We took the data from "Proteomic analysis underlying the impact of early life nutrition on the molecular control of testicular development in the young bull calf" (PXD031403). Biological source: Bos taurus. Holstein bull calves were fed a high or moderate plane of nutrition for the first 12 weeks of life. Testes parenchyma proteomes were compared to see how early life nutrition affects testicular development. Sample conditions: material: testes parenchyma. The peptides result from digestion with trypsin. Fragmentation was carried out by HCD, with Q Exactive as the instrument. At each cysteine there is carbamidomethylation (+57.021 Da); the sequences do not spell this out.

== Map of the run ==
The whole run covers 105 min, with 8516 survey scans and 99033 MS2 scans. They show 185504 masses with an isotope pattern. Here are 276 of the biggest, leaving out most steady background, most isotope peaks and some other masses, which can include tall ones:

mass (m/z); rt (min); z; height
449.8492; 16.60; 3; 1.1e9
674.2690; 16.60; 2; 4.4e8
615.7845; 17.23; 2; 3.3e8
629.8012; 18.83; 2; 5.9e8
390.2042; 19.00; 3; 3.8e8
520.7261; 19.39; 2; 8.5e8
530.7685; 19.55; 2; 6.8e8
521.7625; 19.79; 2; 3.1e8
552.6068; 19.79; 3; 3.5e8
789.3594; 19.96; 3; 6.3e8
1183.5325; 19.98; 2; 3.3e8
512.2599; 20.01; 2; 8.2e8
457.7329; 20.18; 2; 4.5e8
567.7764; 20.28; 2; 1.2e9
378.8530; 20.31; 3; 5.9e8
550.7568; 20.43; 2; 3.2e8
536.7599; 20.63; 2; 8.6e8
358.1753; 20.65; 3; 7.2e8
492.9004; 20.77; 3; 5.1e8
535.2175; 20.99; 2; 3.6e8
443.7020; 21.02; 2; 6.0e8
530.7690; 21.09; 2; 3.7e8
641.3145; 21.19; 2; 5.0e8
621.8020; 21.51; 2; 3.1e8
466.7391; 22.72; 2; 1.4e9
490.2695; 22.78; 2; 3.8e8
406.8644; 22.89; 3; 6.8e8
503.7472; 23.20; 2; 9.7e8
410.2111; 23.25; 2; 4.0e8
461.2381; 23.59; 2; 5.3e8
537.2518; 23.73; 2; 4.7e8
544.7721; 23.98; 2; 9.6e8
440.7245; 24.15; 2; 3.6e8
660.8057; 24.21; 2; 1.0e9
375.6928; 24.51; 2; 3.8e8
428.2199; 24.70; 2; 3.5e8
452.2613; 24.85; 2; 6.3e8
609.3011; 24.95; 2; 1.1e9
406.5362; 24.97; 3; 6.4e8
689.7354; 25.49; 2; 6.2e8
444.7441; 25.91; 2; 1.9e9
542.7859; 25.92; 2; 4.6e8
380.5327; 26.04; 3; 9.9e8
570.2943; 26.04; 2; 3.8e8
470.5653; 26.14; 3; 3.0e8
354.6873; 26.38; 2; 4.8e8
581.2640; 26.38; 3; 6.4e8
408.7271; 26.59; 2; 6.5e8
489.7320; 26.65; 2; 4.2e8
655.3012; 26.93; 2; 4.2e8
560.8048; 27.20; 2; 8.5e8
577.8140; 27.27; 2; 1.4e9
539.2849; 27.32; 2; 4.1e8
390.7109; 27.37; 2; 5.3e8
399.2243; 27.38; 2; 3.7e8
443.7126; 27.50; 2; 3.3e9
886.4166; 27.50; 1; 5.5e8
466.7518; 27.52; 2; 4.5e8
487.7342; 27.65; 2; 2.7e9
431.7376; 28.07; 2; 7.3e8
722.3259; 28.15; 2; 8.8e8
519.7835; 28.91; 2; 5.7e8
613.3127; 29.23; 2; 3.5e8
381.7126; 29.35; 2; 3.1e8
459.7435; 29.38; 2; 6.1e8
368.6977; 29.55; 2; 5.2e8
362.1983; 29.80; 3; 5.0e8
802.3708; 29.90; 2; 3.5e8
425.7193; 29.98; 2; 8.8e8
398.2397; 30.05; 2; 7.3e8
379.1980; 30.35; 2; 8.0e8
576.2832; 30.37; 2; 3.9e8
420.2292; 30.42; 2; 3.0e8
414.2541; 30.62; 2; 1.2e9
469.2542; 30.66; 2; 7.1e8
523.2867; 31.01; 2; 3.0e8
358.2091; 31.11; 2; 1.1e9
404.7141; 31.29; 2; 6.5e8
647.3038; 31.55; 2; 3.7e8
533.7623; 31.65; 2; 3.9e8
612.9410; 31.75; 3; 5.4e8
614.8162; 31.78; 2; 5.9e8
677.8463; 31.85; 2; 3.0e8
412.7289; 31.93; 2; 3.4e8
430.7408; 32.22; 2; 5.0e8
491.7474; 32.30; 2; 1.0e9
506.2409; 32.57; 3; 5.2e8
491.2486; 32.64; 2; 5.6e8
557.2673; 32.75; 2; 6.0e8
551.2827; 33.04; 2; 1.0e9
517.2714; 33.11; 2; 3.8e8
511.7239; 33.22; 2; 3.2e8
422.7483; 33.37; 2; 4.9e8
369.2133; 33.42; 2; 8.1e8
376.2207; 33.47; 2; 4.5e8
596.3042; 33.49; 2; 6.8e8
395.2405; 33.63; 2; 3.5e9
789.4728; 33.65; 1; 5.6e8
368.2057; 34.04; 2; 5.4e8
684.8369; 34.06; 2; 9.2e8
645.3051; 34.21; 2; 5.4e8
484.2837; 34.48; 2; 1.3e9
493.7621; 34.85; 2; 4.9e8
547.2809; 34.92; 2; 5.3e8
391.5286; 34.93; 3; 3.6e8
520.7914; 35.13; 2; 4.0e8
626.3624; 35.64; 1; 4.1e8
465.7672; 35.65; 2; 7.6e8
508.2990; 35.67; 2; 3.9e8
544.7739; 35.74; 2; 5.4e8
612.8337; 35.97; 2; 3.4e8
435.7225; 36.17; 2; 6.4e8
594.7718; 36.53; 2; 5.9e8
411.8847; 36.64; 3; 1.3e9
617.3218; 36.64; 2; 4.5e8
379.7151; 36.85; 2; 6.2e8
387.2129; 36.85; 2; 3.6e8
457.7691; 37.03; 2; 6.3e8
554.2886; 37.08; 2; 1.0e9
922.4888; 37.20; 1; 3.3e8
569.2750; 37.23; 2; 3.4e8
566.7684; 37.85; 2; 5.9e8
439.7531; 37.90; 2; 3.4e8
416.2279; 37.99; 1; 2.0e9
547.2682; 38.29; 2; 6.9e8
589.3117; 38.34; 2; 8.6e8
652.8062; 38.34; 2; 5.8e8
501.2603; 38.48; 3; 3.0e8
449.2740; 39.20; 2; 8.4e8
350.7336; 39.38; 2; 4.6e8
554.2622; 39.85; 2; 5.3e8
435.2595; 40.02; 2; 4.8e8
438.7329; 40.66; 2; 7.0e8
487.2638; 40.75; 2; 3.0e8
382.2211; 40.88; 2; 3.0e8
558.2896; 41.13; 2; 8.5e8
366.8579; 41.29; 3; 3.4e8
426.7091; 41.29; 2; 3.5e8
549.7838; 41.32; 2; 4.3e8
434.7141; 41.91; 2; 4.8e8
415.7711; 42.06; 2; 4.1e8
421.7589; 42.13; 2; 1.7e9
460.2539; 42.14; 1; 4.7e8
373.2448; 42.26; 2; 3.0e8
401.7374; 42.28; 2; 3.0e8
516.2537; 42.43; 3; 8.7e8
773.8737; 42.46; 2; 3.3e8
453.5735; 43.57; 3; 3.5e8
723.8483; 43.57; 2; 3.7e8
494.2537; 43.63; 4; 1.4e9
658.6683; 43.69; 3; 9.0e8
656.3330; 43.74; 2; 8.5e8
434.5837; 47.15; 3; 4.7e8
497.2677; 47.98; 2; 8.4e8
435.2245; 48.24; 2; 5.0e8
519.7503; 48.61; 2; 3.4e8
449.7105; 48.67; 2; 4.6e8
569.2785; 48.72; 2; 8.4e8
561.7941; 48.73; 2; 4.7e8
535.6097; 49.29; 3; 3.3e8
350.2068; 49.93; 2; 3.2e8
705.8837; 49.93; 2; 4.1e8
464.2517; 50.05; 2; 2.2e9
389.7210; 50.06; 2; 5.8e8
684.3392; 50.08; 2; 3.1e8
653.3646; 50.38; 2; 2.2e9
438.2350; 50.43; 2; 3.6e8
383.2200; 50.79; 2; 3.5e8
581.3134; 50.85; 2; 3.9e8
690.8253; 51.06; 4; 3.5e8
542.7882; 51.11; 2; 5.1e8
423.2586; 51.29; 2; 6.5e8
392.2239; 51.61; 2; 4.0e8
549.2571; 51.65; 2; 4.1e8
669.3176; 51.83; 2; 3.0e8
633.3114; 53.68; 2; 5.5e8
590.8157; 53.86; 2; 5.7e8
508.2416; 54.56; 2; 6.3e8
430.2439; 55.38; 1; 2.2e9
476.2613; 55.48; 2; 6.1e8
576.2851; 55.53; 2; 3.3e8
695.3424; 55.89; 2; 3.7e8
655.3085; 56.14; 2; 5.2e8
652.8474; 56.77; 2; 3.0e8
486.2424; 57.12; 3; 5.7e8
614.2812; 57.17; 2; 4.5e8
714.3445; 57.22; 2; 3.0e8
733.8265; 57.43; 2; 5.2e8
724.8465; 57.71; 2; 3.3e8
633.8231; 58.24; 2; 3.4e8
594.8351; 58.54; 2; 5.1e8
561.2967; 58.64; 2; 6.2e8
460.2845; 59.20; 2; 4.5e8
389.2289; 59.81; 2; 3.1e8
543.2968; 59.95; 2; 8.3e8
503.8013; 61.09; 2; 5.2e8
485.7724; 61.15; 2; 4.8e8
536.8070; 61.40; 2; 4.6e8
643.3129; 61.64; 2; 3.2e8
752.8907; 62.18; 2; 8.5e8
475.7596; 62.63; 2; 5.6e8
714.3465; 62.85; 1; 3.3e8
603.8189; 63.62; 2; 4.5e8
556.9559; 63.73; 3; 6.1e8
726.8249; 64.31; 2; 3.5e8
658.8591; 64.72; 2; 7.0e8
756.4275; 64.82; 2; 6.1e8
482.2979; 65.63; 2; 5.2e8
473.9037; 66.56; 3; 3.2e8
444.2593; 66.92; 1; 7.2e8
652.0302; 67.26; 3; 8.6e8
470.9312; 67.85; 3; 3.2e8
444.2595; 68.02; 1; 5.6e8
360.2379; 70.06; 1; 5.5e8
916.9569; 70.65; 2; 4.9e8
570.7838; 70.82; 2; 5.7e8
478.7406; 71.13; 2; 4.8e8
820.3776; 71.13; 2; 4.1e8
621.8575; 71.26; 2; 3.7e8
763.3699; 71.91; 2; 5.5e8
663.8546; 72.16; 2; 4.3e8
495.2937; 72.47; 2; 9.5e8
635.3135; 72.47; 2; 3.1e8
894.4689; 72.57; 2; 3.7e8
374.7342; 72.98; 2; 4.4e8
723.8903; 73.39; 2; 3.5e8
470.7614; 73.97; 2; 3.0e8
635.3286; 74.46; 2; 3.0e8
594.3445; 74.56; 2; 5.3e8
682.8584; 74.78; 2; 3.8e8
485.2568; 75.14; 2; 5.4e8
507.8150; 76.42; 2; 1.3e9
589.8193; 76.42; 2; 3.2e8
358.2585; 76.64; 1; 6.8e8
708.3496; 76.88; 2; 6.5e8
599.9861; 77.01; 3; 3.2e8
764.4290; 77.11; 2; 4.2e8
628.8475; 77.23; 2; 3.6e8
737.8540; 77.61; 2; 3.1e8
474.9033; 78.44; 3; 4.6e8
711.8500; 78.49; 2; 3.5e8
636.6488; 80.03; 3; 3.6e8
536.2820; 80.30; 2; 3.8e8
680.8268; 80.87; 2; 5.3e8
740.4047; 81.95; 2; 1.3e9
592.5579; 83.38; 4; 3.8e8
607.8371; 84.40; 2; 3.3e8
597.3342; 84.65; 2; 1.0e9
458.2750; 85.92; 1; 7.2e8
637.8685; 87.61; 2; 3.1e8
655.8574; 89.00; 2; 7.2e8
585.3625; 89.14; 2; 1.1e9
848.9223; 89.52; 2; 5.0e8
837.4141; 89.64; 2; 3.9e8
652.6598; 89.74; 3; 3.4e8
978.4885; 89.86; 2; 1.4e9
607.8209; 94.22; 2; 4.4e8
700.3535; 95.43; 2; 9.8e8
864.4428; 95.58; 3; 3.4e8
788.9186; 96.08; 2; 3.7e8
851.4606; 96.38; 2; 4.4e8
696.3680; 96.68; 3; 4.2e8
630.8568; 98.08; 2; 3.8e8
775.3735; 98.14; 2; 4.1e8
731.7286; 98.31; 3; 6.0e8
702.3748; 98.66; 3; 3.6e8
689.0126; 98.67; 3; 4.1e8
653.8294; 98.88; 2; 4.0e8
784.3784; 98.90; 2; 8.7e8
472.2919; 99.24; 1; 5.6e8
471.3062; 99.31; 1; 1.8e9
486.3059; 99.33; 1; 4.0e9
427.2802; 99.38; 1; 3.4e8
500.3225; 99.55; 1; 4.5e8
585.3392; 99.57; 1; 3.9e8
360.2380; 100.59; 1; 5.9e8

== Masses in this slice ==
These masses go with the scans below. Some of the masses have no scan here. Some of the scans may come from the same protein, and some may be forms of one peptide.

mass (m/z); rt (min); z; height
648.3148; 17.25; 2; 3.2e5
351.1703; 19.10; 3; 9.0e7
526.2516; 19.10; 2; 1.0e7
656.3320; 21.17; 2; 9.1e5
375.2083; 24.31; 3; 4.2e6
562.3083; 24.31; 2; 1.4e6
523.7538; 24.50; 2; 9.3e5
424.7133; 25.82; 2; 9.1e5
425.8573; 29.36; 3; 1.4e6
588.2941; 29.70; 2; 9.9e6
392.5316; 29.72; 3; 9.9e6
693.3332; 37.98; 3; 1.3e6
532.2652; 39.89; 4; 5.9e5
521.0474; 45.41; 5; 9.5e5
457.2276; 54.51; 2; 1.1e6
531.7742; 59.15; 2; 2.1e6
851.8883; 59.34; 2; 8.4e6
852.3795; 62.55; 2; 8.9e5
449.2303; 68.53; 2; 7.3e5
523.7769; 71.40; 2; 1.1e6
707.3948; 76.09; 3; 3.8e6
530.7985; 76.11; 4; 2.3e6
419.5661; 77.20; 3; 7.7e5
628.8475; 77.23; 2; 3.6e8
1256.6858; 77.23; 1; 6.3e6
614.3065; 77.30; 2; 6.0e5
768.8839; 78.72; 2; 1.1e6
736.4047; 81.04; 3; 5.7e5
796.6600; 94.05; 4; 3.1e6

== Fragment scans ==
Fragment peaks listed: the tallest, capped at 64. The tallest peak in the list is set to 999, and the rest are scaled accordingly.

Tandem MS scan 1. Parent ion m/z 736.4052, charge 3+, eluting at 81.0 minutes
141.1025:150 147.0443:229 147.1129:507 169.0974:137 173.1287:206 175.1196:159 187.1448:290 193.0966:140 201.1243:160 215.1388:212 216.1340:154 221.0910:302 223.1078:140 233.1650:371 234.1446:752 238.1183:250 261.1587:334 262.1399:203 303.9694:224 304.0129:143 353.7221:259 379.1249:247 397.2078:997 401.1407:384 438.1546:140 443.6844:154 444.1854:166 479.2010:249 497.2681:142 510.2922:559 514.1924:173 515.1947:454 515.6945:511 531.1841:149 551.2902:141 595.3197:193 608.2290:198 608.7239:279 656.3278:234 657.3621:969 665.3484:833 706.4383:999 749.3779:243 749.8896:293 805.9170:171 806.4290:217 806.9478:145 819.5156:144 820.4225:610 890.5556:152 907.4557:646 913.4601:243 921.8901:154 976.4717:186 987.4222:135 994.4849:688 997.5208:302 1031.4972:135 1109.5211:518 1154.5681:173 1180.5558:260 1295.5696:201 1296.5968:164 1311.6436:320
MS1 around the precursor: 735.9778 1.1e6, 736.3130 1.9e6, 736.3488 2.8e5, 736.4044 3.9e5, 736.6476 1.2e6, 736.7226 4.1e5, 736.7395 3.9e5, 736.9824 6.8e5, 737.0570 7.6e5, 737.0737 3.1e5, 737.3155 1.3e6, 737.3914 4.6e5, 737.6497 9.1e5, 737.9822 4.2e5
Peak identities:
175.12	y(1)
706.44	y(6)
353.72	y(6)(2+)
819.52	y(7)
890.56	y(8)
806.95	y(14)(2+)
595.32	b(6)
1154.57	b(11)
Peptide call: GVTHTVPIYEGYALPHAILR (0.90)
Source protein: Actin, cytoplasmic 2 (ACTG1, P63258) (or a close relative)

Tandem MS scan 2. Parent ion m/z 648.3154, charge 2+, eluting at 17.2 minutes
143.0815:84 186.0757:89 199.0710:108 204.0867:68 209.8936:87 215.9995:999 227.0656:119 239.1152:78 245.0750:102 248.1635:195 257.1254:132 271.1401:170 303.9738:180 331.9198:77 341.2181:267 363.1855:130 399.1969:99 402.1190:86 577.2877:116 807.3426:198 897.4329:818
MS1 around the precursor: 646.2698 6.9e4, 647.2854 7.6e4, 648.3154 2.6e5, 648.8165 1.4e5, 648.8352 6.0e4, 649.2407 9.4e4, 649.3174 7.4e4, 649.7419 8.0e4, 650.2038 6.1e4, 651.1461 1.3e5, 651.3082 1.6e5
Peak identities:
341.22	y(3)
897.43	y(9)
143.08	b(2)
271.14	b(3)
399.20	b(4)
Peptide call: AAQQPSGGEEPPK (0.90)
Source protein: NOP14 nucleolar protein (NOP14, F6RNL0)

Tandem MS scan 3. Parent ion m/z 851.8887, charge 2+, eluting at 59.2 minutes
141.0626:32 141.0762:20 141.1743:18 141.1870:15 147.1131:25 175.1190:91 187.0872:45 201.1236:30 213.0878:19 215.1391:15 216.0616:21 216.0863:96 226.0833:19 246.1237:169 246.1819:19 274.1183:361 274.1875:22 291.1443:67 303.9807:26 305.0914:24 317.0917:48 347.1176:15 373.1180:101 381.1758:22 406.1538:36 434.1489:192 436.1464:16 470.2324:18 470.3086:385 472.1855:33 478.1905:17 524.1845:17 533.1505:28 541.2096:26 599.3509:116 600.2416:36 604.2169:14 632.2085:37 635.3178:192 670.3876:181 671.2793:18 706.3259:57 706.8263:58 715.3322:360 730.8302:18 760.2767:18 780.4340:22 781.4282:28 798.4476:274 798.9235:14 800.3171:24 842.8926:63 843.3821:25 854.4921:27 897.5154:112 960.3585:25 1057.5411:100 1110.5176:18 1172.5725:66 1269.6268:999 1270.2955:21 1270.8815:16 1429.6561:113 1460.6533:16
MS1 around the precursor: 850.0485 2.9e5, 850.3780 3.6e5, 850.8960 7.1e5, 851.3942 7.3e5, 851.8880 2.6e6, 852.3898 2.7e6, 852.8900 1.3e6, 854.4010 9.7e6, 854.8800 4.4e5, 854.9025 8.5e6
Peak identities:
175.12	y(1)
274.19	y(2)
470.31	y(4)
599.35	y(5)
670.39	y(6)
798.45	y(7)
897.52	y(8)
1057.54	y(9)
1172.57	y(10)
1269.63	y(11)
635.32	y(11)(2+)
1429.66	y(12)
715.33	y(12)(2+)
274.12	b(2)
434.15	b(3)
780.43	y(7)-H2O
706.33	y(12)-H2O(2+)
246.12	a(2)
406.15	a(3)
843.38	prec-NH3(2+)
213.09	PD internal
347.12	WC internal
373.12	CPD internal
472.19	PDCV internal
533.15	CPDC internal
600.24	PDCVQ internal
671.28	PDCVQA internal
706.83	y(12)-H2O(2+) iso1
Peptide call: SWCPDCVQAEPVVR (0.99)
Source protein: Thioredoxin domain-containing protein 17 (TXNDC17, A0AAA9T355)

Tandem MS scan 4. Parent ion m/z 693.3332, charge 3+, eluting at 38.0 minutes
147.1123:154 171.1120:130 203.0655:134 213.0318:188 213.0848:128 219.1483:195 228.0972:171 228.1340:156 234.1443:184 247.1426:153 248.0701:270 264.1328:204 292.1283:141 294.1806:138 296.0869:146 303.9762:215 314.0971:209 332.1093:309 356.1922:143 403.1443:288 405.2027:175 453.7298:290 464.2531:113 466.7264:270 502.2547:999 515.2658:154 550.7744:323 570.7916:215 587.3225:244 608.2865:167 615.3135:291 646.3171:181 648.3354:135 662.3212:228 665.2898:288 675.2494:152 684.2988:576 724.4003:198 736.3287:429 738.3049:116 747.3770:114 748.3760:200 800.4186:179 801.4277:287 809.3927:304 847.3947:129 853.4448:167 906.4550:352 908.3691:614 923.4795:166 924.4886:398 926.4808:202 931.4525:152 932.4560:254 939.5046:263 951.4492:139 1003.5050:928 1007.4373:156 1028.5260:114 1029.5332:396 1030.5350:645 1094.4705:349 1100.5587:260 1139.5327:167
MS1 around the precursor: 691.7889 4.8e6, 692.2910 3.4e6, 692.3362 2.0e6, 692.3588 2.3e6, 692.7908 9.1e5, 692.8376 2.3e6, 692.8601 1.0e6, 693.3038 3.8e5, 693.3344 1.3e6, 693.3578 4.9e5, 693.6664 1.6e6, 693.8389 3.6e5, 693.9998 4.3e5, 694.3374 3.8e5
Peak identities:
147.11	y(1)
809.39	y(7)
405.20	y(7)(2+)
906.46	y(8)
453.73	y(8)(2+)
1003.51	y(9)
502.25	y(9)(2+)
931.45	y(18)(2+)
332.11	b(3)
403.14	b(4)
675.25	b(7)
939.50	y(9)-CH4SO
314.10	b(3)-H2O
Peptide call: [+42.0106]-SSDASQGVVTTPPPPSM[+15.9949]PHK (0.90)
Source protein: Adducin 3 (ADD3, Q08E01)
Looks chimeric with: QYSVGDAPDYDR/2 at m/z 693.30, with b(2) 292.13, y(5) 665.29, y(6) 736.33, y(8) 908.37, y(9) 1007.44, y(10) 1094.47

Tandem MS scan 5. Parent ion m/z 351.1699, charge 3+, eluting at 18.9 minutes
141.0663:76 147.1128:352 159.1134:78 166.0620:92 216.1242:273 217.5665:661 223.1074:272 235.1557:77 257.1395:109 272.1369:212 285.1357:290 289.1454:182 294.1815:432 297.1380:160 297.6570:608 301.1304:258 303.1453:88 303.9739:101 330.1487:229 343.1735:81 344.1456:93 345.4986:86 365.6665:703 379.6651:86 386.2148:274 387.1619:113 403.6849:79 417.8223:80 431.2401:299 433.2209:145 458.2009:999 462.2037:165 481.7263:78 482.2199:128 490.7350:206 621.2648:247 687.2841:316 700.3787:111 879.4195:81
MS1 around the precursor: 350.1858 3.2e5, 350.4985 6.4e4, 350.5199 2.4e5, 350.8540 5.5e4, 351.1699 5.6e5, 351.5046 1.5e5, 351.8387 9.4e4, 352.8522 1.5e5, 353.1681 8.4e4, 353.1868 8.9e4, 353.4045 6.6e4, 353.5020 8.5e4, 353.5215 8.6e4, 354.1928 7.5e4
Peak identities:
147.11	y(1)
294.18	y(2)
431.24	y(3)
216.12	y(3)(2+)
297.66	y(4)(2+)
433.22	y(6)(2+)
490.74	y(7)(2+)
343.17	b(3)
458.20	b(4)
621.26	b(5)
379.67	b(6)(2+)
289.15	y(4)-NH3(2+)
481.73	y(7)-H2O(2+)
482.22	y(7)-NH3(2+)
345.50	prec-NH3(3+)
257.14	HF-CO internal
272.14	DR internal
285.14	HF internal
301.13	YH internal
387.16	DRD internal
Peptide call: ADRDYHFK (0.99)
Source protein: Nucleophosmin (NPM1, Q3T160)

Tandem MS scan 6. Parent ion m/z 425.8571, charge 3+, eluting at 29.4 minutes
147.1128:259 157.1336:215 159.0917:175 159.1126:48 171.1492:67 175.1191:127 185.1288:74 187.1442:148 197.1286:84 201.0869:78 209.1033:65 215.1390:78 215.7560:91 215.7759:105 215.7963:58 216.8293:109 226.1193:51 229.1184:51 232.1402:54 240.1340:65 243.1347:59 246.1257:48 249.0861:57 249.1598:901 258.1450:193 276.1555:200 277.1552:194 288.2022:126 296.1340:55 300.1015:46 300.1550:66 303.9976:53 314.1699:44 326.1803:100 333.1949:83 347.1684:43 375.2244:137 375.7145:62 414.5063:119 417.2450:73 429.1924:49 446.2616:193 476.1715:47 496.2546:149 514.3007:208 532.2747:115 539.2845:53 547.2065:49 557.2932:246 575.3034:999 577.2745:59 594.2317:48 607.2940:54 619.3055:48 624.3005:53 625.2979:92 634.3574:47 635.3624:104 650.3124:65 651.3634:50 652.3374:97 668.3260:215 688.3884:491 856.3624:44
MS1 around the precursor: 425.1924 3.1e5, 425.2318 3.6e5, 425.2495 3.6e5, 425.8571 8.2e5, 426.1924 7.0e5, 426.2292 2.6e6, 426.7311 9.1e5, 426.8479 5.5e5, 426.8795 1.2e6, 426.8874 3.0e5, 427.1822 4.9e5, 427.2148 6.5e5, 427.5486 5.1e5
Peak identities:
147.11	y(1)
333.19	y(2)
496.25	y(3)
625.30	y(4)
856.36	y(6)
607.29	y(4)-H2O
159.09	W immonium
Peptide call: NPAHCAEYWK (0.90)
Source protein: Enoyl-CoA delta isomerase 1, mitochondrial (DCI, Q2NL38)

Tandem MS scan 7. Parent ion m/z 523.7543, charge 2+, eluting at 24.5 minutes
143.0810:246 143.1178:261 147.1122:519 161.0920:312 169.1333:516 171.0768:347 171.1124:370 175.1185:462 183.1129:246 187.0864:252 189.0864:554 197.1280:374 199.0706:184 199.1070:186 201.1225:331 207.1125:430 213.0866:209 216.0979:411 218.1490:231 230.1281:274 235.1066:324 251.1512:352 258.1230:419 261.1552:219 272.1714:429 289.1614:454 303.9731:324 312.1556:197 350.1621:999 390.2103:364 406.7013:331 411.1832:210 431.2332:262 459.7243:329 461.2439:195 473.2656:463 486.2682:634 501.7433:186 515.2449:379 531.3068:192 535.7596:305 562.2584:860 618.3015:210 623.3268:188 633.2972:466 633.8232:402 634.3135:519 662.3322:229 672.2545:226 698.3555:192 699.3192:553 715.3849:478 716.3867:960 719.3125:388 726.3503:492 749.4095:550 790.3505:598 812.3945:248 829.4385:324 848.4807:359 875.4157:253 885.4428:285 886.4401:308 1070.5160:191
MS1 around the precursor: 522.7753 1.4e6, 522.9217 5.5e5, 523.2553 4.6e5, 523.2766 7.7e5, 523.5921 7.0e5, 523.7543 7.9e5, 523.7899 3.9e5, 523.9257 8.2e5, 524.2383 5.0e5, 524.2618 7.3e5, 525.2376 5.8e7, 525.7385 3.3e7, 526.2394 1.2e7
Peak identities:
175.12	y(1)
390.21	y(4)
562.26	y(6)
699.32	y(7)
350.16	y(7)(2+)
812.39	y(8)
406.70	y(8)(2+)
235.11	b(2)
207.11	a(2)
515.24	prec-NH3(2+)
216.10	SGA internal
Peptide call: SFLHGDSGAR (0.99)
Source protein: Actin filament-associated protein 1-like 2 (AFAP1L2, Q17R10)

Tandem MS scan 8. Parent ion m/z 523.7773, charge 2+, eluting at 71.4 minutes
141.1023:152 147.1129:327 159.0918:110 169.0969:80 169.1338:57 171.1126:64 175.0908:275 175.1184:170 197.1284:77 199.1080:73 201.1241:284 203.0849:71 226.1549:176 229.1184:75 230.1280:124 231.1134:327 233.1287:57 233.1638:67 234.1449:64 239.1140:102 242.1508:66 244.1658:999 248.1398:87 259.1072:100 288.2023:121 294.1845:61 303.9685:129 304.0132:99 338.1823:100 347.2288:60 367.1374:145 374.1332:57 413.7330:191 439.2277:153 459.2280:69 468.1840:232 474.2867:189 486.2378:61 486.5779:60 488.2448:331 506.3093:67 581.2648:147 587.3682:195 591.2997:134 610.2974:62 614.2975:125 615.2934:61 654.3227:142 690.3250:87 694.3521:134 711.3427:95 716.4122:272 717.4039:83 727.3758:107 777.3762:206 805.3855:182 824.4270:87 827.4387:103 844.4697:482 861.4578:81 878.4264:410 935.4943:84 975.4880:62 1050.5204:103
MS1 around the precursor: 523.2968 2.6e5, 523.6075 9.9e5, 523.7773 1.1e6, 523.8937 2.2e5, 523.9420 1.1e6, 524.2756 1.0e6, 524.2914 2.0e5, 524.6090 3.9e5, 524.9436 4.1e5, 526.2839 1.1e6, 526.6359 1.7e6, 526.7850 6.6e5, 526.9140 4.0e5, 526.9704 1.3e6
Peak identities:
175.12	y(1)
288.20	y(2)
474.29	y(3)
587.37	y(4)
294.18	y(4)(2+)
716.41	y(5)
844.47	y(6)
203.08	b(2)
827.44	y(6)-NH3
413.73	y(6)-H2O(2+)
175.09	a(2)
159.09	W immonium
Peptide call: AMQELWLR (0.99)
Source protein: Enoyl-CoA delta isomerase 1, mitochondrial (DCI, Q2NL38)

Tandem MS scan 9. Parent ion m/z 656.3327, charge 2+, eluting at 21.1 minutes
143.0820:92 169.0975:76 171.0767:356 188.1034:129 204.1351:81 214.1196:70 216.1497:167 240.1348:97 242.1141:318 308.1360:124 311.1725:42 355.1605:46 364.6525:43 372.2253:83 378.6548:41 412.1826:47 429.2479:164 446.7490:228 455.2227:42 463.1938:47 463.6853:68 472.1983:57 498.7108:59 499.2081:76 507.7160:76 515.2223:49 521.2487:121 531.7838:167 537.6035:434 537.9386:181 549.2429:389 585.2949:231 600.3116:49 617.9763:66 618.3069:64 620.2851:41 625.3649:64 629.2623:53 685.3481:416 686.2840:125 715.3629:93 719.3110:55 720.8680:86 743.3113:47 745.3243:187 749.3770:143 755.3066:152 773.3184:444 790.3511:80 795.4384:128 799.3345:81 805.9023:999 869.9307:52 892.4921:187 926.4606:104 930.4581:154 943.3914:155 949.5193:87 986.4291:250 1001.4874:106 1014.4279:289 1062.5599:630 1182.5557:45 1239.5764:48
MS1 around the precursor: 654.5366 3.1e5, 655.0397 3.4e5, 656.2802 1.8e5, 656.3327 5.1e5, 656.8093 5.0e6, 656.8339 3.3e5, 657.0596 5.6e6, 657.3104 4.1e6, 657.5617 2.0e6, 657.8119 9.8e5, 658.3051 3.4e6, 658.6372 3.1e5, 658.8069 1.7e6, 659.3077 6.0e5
Peak identities:
618.31	y(6)
715.36	y(7)
930.46	y(10)
1001.49	y(11)
585.29	y(13)(2+)
143.08	b(2)
240.13	b(3)
311.17	b(4)
Peptide call: AAPAAGSAPAAAEEK (0.60)
Source protein: Large ribosomal subunit protein P2 (RPLP2, P42899), if the peptide is right

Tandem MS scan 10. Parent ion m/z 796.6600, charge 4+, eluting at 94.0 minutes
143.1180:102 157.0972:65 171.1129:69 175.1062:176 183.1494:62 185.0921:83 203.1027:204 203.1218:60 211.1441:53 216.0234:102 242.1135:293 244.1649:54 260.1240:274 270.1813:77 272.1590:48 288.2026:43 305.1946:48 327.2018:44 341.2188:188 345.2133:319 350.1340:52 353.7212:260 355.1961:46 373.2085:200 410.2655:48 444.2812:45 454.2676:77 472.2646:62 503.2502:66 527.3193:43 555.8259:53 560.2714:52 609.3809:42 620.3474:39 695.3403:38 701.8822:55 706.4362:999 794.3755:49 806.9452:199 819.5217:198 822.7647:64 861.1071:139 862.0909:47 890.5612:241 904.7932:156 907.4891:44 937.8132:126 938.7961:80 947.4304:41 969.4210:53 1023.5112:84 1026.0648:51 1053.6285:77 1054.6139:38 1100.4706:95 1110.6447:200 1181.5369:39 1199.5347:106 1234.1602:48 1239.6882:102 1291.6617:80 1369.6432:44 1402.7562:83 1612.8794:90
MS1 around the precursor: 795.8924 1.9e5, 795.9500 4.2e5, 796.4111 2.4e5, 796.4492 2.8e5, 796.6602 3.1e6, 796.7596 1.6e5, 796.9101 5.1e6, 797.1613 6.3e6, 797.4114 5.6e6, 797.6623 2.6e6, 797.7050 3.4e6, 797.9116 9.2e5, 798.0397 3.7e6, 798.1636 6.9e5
Relative to scan 1, this peptide measures about 976.42 Da heavier. Recurring here: scan 1's y(6), y(6)(2+), y(7), y(8) and y(14)(2+).
Peak identities:
288.20	y(2)
609.38	y(5)
305.19	y(5)(2+)
706.44	y(6)
353.72	y(6)(2+)
819.52	y(7)
410.27	y(7)(2+)
890.56	y(8)
1053.63	y(9)
527.32	y(9)(2+)
1110.64	y(10)
555.83	y(10)(2+)
1239.69	y(11)
620.35	y(11)(2+)
1402.76	y(12)
701.88	y(12)(2+)
1612.88	y(14)
806.95	y(14)(2+)
1026.06	y(18)(2+)
822.76	y(23)(3+)
861.11	y(24)(3+)
904.79	y(25)(3+)
937.81	y(26)(3+)
203.10	b(2)
260.12	b(3)
373.21	b(4)
345.21	y(6)-NH3(2+)
185.09	b(2)-H2O
242.11	b(3)-H2O
355.20	b(4)-H2O
454.27	b(5)-H2O
175.11	a(2)
143.12	GI-CO internal
157.10	GV internal
171.11	GI internal
183.15	PI-CO internal
211.14	PI internal
270.18	GIV internal
272.16	TGI internal
350.13	YEG internal
503.25	PIYE internal
560.27	PIYEG internal
Peptide call: TTGIVMDSGDGVTHTVPIYEGYALPHAILR (0.99)
Source protein: Actin, cytoplasmic 2 (ACTG1, P63258) (or a close relative)

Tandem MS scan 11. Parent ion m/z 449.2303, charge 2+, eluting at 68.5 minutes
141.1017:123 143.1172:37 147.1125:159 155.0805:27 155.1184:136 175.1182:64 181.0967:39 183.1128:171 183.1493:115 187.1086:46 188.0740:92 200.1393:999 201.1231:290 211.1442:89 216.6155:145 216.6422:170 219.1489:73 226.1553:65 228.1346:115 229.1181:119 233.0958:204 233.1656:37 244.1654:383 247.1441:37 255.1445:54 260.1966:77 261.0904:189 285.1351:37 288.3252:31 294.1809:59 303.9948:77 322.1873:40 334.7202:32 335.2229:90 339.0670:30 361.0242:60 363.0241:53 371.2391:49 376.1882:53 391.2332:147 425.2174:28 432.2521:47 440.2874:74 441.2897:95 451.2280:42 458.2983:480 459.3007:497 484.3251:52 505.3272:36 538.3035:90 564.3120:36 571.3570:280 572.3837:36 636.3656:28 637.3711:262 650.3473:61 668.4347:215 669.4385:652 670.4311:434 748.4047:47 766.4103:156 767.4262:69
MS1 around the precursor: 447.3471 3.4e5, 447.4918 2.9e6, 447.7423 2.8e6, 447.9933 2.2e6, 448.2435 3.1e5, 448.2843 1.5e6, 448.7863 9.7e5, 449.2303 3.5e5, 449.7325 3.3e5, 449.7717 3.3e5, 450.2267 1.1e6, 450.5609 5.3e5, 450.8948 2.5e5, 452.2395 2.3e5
Peak identities:
147.11	y(1)
244.17	y(2)
391.23	y(3)
538.30	y(4)
637.37	y(5)
766.41	y(6)
261.09	b(2)
226.16	y(2)-H2O
748.40	y(6)-H2O
233.10	a(2)
Peptide call: MEVFFPK (0.99)
Source protein: SERPINA10 protein (SERPINA10, A5PJ69)

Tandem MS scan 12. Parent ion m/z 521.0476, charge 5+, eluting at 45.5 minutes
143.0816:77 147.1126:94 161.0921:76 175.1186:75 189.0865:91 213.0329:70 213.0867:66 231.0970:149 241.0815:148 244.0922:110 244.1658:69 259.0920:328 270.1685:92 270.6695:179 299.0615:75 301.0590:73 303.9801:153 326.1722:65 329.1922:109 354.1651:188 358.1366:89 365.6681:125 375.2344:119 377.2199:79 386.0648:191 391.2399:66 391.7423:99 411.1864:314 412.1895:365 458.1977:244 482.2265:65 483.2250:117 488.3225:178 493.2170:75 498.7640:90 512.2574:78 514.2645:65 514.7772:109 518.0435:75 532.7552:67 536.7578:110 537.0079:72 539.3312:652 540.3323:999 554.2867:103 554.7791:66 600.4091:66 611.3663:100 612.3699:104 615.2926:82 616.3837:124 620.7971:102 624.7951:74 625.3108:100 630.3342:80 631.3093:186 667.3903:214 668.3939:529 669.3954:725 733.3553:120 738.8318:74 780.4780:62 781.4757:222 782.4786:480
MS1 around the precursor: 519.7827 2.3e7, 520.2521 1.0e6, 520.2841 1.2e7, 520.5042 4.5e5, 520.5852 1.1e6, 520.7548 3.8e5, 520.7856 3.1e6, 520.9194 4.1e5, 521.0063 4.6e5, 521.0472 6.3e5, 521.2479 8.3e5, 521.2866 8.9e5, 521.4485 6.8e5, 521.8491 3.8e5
Peak identities:
175.12	y(1)
375.23	y(3)
488.32	y(4)
616.38	y(5)
377.22	y(6)(2+)
498.76	y(8)(2+)
620.80	y(10)(2+)
615.29	y(15)(3+)
458.20	b(4)
738.83	b(12)(2+)
554.29	y(9)-H2O(2+)
554.78	y(9)-NH3(2+)
Peptide call: ADRDYHFKVDNDENEHQLSLR (0.90)
Source protein: Nucleophosmin (NPM1, Q3T160)

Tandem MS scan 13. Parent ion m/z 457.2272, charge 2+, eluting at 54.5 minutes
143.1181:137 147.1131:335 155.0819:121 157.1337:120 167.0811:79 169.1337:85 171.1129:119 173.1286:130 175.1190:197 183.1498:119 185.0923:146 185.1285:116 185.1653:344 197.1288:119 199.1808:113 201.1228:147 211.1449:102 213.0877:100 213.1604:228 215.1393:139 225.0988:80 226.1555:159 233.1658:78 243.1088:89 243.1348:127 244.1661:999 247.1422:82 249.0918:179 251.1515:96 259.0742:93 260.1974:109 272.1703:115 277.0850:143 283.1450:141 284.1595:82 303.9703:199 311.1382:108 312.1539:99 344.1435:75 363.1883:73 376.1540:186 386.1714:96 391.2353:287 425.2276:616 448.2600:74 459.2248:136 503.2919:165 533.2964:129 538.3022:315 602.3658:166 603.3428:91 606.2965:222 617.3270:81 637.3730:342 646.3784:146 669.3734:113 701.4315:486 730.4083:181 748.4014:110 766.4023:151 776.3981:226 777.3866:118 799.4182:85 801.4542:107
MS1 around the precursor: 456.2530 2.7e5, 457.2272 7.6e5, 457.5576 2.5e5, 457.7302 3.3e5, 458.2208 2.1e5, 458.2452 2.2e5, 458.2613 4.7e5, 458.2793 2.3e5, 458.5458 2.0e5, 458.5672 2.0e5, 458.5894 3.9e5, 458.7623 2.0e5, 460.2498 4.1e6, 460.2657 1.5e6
Relative to scan 11, this peptide measures about 15.99 Da heavier. Recurring here: scan 11's y(1), y(2), y(3), y(4) and y(5). Shifted by that mass: scan 11's b(2) to 277.09.
Peak identities:
147.11	y(1)
244.17	y(2)
391.24	y(3)
538.30	y(4)
637.37	y(5)
277.09	b(2)
376.15	b(3)
226.16	y(2)-H2O
748.40	y(6)-H2O
213.09	b(2)-CH4SO
259.07	b(2)-H2O
312.15	b(3)-CH4SO
459.22	b(4)-CH4SO
606.30	b(5)-CH4SO
249.09	a(2)
425.23	prec-CH4SO(2+)
Peptide call: M[+15.9949]EVFFPK (0.99)
Source protein: SERPINA10 protein (SERPINA10, A5PJ69)

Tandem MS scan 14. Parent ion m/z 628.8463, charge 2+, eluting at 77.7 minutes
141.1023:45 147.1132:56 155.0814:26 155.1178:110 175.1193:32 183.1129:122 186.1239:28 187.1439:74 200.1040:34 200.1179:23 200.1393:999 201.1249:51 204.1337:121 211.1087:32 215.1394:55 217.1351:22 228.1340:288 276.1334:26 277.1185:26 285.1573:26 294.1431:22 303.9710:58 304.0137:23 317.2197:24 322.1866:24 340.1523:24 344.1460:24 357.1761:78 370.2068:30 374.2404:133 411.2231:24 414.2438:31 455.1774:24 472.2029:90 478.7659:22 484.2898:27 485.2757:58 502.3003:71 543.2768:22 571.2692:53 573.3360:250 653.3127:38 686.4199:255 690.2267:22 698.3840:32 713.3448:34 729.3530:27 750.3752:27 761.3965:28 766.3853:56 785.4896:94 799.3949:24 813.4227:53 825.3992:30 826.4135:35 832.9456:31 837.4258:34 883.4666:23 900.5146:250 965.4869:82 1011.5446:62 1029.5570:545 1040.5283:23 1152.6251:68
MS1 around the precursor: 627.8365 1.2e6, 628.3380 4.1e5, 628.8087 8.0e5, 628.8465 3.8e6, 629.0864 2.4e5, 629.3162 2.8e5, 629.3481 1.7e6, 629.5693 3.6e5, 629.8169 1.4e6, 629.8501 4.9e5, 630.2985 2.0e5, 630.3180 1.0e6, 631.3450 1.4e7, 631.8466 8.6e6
Peak identities:
147.11	y(1)
204.13	y(2)
317.22	y(3)
374.24	y(4)
502.30	y(5)
573.34	y(6)
686.42	y(7)
785.49	y(8)
900.51	y(9)
1029.56	y(10)
228.13	b(2)
357.18	b(3)
472.20	b(4)
571.27	b(5)
186.12	y(2)-H2O
485.28	y(5)-NH3
1011.54	y(10)-H2O
211.11	b(2)-NH3
340.15	b(3)-NH3
455.18	b(4)-NH3
200.14	a(2)
543.28	a(5)
200.10	AQ internal
344.15	EDV internal
370.21	IAQG internal
Peptide call: NIEDVIAQGIGK (0.99)
Source protein: Large ribosomal subunit protein P2 (RPLP2, P42899)

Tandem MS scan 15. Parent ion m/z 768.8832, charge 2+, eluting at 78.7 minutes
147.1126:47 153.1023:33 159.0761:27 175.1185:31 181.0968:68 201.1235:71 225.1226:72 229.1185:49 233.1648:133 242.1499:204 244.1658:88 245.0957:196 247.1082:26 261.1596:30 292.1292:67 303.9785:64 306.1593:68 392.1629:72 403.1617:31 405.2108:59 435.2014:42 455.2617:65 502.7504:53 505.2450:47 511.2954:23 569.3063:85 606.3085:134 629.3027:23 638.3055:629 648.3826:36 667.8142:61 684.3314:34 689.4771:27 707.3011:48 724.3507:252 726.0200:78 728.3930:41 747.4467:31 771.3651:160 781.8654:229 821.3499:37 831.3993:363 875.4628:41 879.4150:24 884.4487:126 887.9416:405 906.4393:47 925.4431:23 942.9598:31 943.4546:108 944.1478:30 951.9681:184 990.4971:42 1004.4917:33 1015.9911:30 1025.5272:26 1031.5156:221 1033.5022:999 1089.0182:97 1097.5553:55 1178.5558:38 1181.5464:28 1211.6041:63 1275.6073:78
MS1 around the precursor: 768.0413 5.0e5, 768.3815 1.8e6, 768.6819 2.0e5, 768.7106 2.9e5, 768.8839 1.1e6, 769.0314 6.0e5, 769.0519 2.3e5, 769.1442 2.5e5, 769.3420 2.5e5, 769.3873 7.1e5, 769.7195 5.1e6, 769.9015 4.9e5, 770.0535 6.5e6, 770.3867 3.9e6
Peak identities: none
Peptide call: unidentified

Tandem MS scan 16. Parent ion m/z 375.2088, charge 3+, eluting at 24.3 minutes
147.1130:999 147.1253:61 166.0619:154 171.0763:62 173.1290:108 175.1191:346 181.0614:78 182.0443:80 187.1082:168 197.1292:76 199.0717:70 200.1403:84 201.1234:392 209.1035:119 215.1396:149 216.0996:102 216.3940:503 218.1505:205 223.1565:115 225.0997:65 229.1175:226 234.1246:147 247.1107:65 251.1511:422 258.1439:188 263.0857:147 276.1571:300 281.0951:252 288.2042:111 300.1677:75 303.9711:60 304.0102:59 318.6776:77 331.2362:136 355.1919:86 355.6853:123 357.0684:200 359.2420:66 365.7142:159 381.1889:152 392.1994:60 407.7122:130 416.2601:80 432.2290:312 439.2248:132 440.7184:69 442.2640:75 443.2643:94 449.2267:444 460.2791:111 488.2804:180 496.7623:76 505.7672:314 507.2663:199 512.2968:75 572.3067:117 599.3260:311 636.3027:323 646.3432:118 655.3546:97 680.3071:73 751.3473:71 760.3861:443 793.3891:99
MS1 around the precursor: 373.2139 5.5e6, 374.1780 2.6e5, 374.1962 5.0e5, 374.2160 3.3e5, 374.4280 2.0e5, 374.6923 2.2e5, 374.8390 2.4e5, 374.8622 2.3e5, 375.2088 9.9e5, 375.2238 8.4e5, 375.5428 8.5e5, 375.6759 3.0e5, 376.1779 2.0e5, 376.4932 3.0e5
Peak identities:
147.11	y(1)
218.15	y(2)
331.24	y(3)
460.28	y(4)
646.34	y(6)
760.39	y(7)
449.23	y(8)(2+)
505.77	y(9)(2+)
793.39	b(7)
200.14	y(2)-H2O
201.12	y(2)-NH3
442.26	y(4)-H2O
440.72	y(8)-NH3(2+)
496.76	y(9)-H2O(2+)
Peptide call: ILHNGEELAK (0.99)
Source protein: Actin filament-associated protein 1-like 2 (AFAP1L2, Q17R10)

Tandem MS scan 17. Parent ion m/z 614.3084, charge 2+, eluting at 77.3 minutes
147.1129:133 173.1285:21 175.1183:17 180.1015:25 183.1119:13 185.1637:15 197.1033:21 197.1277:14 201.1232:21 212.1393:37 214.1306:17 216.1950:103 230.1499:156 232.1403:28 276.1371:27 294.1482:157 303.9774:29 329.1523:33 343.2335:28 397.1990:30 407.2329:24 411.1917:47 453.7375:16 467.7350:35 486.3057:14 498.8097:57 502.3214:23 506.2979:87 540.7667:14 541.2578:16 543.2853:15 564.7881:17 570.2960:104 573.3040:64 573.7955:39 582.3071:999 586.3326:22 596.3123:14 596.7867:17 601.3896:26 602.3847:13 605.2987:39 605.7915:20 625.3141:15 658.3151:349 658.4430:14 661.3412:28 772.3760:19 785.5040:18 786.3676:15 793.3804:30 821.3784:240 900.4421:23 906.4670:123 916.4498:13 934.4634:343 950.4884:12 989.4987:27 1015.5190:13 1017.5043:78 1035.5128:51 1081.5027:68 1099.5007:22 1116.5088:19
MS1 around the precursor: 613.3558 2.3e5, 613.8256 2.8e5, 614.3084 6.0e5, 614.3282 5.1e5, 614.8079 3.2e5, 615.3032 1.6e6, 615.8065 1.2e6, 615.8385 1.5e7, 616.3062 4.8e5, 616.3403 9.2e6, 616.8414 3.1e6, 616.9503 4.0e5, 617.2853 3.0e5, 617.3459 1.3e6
Peak identities:
147.11	y(1)
294.15	y(2)
407.23	y(3)
570.30	y(4)
786.37	y(6)
214.13	b(2)
329.15	b(3)
543.29	b(5)
658.32	b(6)
821.38	b(7)
411.19	b(7)(2+)
934.46	b(8)
467.74	b(8)(2+)
1081.50	b(9)
541.26	b(9)(2+)
230.15	y(2)-CH4SO
276.14	y(2)-H2O
343.23	y(3)-CH4SO
506.30	y(4)-CH4SO
950.49	y(8)-CH4SO
197.10	b(2)-NH3
916.45	b(8)-H2O
1017.50	b(9)-CH4SO
793.38	a(7)
906.47	a(8)
582.31	prec-CH4SO(2+)
605.30	prec-H2O(2+)
605.79	prec-NH3(2+)
Peptide call: GRDLTDYLM[+15.9949]K (0.99)
Source protein: Actin, cytoplasmic 2 (ACTG1, P63258) (or a close relative)

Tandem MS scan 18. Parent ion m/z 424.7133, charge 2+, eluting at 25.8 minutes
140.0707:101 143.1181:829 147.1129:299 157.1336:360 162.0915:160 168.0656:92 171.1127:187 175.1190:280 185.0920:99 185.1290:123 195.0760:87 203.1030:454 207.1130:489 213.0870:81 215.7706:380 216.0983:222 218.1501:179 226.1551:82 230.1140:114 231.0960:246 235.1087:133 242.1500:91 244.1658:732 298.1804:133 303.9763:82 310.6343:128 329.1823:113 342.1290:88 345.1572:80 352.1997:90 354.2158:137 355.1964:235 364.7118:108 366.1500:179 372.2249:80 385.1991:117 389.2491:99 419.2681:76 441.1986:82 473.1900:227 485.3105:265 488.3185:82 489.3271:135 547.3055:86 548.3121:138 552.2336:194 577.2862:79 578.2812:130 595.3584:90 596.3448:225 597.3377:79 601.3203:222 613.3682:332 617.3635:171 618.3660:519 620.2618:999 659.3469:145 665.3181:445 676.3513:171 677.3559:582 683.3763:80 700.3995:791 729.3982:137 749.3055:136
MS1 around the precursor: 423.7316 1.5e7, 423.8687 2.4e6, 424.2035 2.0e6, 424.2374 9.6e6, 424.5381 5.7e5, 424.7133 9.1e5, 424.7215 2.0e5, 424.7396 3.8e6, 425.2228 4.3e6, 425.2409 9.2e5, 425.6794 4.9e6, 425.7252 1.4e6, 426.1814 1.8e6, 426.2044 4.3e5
Peak identities: none
Peptide call: unknown

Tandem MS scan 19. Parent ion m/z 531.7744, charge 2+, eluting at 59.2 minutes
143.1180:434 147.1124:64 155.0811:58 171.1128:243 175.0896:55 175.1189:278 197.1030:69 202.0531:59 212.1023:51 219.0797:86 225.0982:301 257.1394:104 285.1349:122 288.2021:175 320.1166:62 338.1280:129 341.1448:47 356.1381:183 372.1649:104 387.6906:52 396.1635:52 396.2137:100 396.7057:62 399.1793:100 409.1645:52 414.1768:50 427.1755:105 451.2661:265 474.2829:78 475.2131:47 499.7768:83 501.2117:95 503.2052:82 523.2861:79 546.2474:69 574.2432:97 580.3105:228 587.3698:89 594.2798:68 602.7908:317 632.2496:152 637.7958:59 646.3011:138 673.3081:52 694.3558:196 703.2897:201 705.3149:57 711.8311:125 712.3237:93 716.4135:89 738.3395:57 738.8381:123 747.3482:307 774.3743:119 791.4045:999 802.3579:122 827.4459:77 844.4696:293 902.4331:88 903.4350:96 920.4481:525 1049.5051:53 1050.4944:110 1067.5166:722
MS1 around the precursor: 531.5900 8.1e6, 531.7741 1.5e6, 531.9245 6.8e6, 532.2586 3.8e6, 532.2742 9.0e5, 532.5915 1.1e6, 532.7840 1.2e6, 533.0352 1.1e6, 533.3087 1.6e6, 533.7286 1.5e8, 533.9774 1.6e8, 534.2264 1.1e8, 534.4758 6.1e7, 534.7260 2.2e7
Relative to scan 8, this peptide measures about 15.99 Da heavier. The peaks in common include that scan's y(1), y(2), y(3), y(4), y(5) and y(6). Shifted by that mass: scan 8's b(2) to 219.08.
Peak identities:
175.12	y(1)
288.20	y(2)
474.28	y(3)
587.37	y(4)
716.41	y(5)
844.47	y(6)
219.08	b(2)
827.45	y(6)-NH3
155.08	b(2)-CH4SO
499.78	prec-CH4SO(2+)
Peptide call: AM[+15.9949]QELWLR (0.90)
Source protein: Enoyl-CoA delta isomerase 1, mitochondrial (DCI, Q2NL38)
Looks chimeric with: VAMSHFEPNEYIR/3 at m/z 531.59, with b(2) 171.11, y(3) 451.27, y(4) 580.31, y(5) 694.36, y(6) 791.40, b(7) 802.36, y(7) 920.45, y(8) 1067.52

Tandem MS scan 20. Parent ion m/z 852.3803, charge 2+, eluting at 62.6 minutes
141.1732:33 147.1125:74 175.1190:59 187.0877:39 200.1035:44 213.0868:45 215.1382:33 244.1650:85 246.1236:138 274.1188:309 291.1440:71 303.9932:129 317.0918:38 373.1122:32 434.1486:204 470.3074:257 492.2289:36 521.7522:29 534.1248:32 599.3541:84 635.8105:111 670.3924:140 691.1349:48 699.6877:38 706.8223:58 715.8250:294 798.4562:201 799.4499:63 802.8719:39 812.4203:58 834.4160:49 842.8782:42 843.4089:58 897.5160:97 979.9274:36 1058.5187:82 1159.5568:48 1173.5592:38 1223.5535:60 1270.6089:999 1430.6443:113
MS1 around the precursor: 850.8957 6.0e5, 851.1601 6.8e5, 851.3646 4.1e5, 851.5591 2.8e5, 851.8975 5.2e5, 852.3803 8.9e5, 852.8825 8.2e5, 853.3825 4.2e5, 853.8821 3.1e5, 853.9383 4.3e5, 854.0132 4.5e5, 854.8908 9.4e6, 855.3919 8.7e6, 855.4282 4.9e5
Peak identities:
175.12	y(1)
470.31	y(4)
599.35	y(5)
670.39	y(6)
1058.52	y(9)
1173.56	y(10)
1270.61	y(11)
635.81	y(11)(2+)
1430.64	y(12)
715.83	y(12)(2+)
274.12	b(2)
434.15	b(3)
706.82	y(12)-H2O(2+)
246.12	a(2)
213.09	PD internal
Peptide call: SWCPDCVQ[+0.9840]AEPVVR (0.45)
Source protein: Thioredoxin domain-containing protein 17 (TXNDC17, A0AAA9T355), if the peptide is right

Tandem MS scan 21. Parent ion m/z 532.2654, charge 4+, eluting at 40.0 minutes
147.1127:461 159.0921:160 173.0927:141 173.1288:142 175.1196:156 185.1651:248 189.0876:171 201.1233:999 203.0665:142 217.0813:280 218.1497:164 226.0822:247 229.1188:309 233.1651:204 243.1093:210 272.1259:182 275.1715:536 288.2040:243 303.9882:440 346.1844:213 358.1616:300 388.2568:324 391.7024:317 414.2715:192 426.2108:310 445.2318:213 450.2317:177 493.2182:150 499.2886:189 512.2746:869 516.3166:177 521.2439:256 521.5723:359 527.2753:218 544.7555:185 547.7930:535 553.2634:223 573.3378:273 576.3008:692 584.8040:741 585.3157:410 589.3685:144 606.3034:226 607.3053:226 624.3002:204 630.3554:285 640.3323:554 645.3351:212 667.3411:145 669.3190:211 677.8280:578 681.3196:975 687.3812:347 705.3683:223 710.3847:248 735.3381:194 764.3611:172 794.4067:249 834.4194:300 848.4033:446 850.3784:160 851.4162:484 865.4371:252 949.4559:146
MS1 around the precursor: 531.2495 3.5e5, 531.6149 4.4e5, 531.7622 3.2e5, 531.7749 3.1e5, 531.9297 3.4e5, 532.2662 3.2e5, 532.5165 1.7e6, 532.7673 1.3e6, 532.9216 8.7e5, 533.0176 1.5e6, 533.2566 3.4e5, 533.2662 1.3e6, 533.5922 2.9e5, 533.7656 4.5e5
Peak identities: none
Peptide call: unknown
Some peaks fit a peptide that may have been co-isolated: EAALGAGFSDK/2 at m/z 533.26, with y(1) 147.11, b(3) 272.13, y(5) 553.26, y(6) 624.30, y(7) 681.32, y(8) 794.41, y(9) 865.44

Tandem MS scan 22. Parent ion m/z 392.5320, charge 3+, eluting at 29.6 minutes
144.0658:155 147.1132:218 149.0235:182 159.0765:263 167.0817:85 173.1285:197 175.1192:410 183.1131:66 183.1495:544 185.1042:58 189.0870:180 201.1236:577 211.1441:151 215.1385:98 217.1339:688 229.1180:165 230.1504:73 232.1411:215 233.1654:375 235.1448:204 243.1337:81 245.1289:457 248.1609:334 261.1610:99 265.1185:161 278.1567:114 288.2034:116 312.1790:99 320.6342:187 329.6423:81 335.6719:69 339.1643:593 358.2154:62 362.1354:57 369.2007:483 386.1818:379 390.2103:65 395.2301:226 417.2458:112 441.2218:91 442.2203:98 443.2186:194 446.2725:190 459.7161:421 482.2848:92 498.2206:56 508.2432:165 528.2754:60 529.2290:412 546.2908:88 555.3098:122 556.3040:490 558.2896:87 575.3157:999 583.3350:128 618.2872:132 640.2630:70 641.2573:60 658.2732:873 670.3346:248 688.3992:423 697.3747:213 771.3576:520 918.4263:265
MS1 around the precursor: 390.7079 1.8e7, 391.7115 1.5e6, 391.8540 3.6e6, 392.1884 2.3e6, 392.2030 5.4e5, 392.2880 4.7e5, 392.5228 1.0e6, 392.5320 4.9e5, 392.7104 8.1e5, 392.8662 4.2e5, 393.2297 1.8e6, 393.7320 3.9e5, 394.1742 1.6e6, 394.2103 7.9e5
Peak identities:
175.12	y(1)
312.18	y(2)
369.20	y(3)
185.10	y(3)(2+)
482.28	y(4)
583.34	y(5)
697.37	y(6)
390.21	y(7)-NH3(2+)
362.14	b(3)-H2O
189.09	a(2)
Peptide call: DTYVNTIGHR (0.90)
Source protein: Enoyl-CoA delta isomerase 1, mitochondrial (DCI, Q2NL38)

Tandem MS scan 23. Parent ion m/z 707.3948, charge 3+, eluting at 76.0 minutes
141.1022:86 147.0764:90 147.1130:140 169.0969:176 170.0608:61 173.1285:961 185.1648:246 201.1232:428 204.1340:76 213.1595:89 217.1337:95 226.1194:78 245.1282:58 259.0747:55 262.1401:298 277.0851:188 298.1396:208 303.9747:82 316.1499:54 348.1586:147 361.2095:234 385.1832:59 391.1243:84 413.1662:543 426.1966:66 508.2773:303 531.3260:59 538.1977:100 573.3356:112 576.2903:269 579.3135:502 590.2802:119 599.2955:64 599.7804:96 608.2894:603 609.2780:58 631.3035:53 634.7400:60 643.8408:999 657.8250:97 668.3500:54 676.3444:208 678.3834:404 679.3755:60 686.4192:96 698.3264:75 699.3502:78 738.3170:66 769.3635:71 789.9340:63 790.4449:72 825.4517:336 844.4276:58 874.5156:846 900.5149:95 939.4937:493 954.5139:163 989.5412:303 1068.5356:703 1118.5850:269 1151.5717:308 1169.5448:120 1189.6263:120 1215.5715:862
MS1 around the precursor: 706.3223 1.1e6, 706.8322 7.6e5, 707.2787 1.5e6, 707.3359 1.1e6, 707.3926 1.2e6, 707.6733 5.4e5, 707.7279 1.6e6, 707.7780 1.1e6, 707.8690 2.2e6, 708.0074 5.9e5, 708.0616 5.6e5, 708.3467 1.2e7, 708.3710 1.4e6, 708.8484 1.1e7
Compared with scan 14, this peptide measures about 863.48 Da heavier. The peaks in common include that scan's y(1), y(2), y(6), y(7) and y(9).
Peak identities:
147.11	y(1)
204.13	y(2)
573.34	y(6)
686.42	y(7)
900.51	y(9)
789.93	y(15)(2+)
954.51	y(18)(2+)
213.16	b(2)
679.38	b(6)
668.35	b(12)(2+)
185.16	a(2)
Peptide call: VISELHGKNIEDVIAQGIGK (0.90)
Source protein: Large ribosomal subunit protein P2 (RPLP2, P42899)
Looks chimeric with: TVM[+15.9949]ENFVAFVDK/2 at m/z 708.35, with b(2) 201.12, y(2) 262.14, b(3) 348.16, y(3) 361.21, y(4) 508.28, y(5) 579.31, y(6) 678.38, b(6) 738.32, y(7) 825.45, y(8) 939.49, y(9) 1068.54, y(10) 1215.57

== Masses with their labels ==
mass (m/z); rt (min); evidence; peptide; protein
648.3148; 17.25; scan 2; AAQQPSGGEEPPK; NOP14
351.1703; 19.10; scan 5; ADRDYHFK; NPM1
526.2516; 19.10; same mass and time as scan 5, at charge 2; ADRDYHFK; NPM1
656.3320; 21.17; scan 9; AAPAAGSAPAAAEEK (uncertain); RPLP2, if the peptide is right
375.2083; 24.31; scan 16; ILHNGEELAK; AFAP1L2
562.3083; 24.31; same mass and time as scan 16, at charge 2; ILHNGEELAK; AFAP1L2
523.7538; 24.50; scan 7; SFLHGDSGAR; AFAP1L2
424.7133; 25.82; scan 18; unknown; -
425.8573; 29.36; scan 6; NPAHCAEYWK; DCI
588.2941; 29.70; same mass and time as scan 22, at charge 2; DTYVNTIGHR; DCI
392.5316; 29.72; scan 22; DTYVNTIGHR; DCI
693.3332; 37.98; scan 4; [+42.0106]-SSDASQGVVTTPPPPSM[+15.9949]PHK; ADD3
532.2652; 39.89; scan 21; unknown; -
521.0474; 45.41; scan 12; ADRDYHFKVDNDENEHQLSLR; NPM1
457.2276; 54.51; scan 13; M[+15.9949]EVFFPK; SERPINA10
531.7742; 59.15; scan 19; AM[+15.9949]QELWLR; DCI
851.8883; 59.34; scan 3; SWCPDCVQAEPVVR; TXNDC17
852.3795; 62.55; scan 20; SWCPDCVQ[+0.9840]AEPVVR (only a guess); TXNDC17, if the peptide is right
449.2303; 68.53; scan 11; MEVFFPK; SERPINA10
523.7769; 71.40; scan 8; AMQELWLR; DCI
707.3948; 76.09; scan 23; VISELHGKNIEDVIAQGIGK; RPLP2
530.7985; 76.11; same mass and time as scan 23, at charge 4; VISELHGKNIEDVIAQGIGK; RPLP2
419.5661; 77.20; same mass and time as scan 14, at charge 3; NIEDVIAQGIGK; RPLP2
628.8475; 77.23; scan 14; NIEDVIAQGIGK; RPLP2
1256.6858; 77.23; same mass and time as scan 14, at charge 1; NIEDVIAQGIGK; RPLP2
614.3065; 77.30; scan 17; GRDLTDYLM[+15.9949]K; ACTG1 (or a close relative)
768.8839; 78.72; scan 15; unknown; -
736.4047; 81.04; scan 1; GVTHTVPIYEGYALPHAILR; ACTG1 (or a close relative)
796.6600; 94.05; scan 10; TTGIVMDSGDGVTHTVPIYEGYALPHAILR; ACTG1 (or a close relative)

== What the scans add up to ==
- Scans 1, 10 and 17: 3 peptides of Actin, cytoplasmic 2 (ACTG1, P63258). These scans cover residues 148-177 and 182-191 of its 375 residues. Each could also come from a close relative.
- Scans 5 and 12: 2 peptides of Nucleophosmin (NPM1, Q3T160). These scans cover residues 25-45 of its 294 residues.
- Scans 6, 8, 19 and 22: 3 peptides of Enoyl-CoA delta isomerase 1, mitochondrial (DCI, Q2NL38). These scans cover residues 118-135 and 192-201 of its 303 residues.
- Scans 7 and 16: 2 peptides of Actin filament-associated protein 1-like 2 (AFAP1L2, Q17R10). These scans cover residues 417-426 and 545-554 of its 817 residues.
- Scans 14 and 23: 2 peptides of Large ribosomal subunit protein P2 (RPLP2, P42899). These scans cover residues 42-61 of its 115 residues. Scan 9 may belong here too.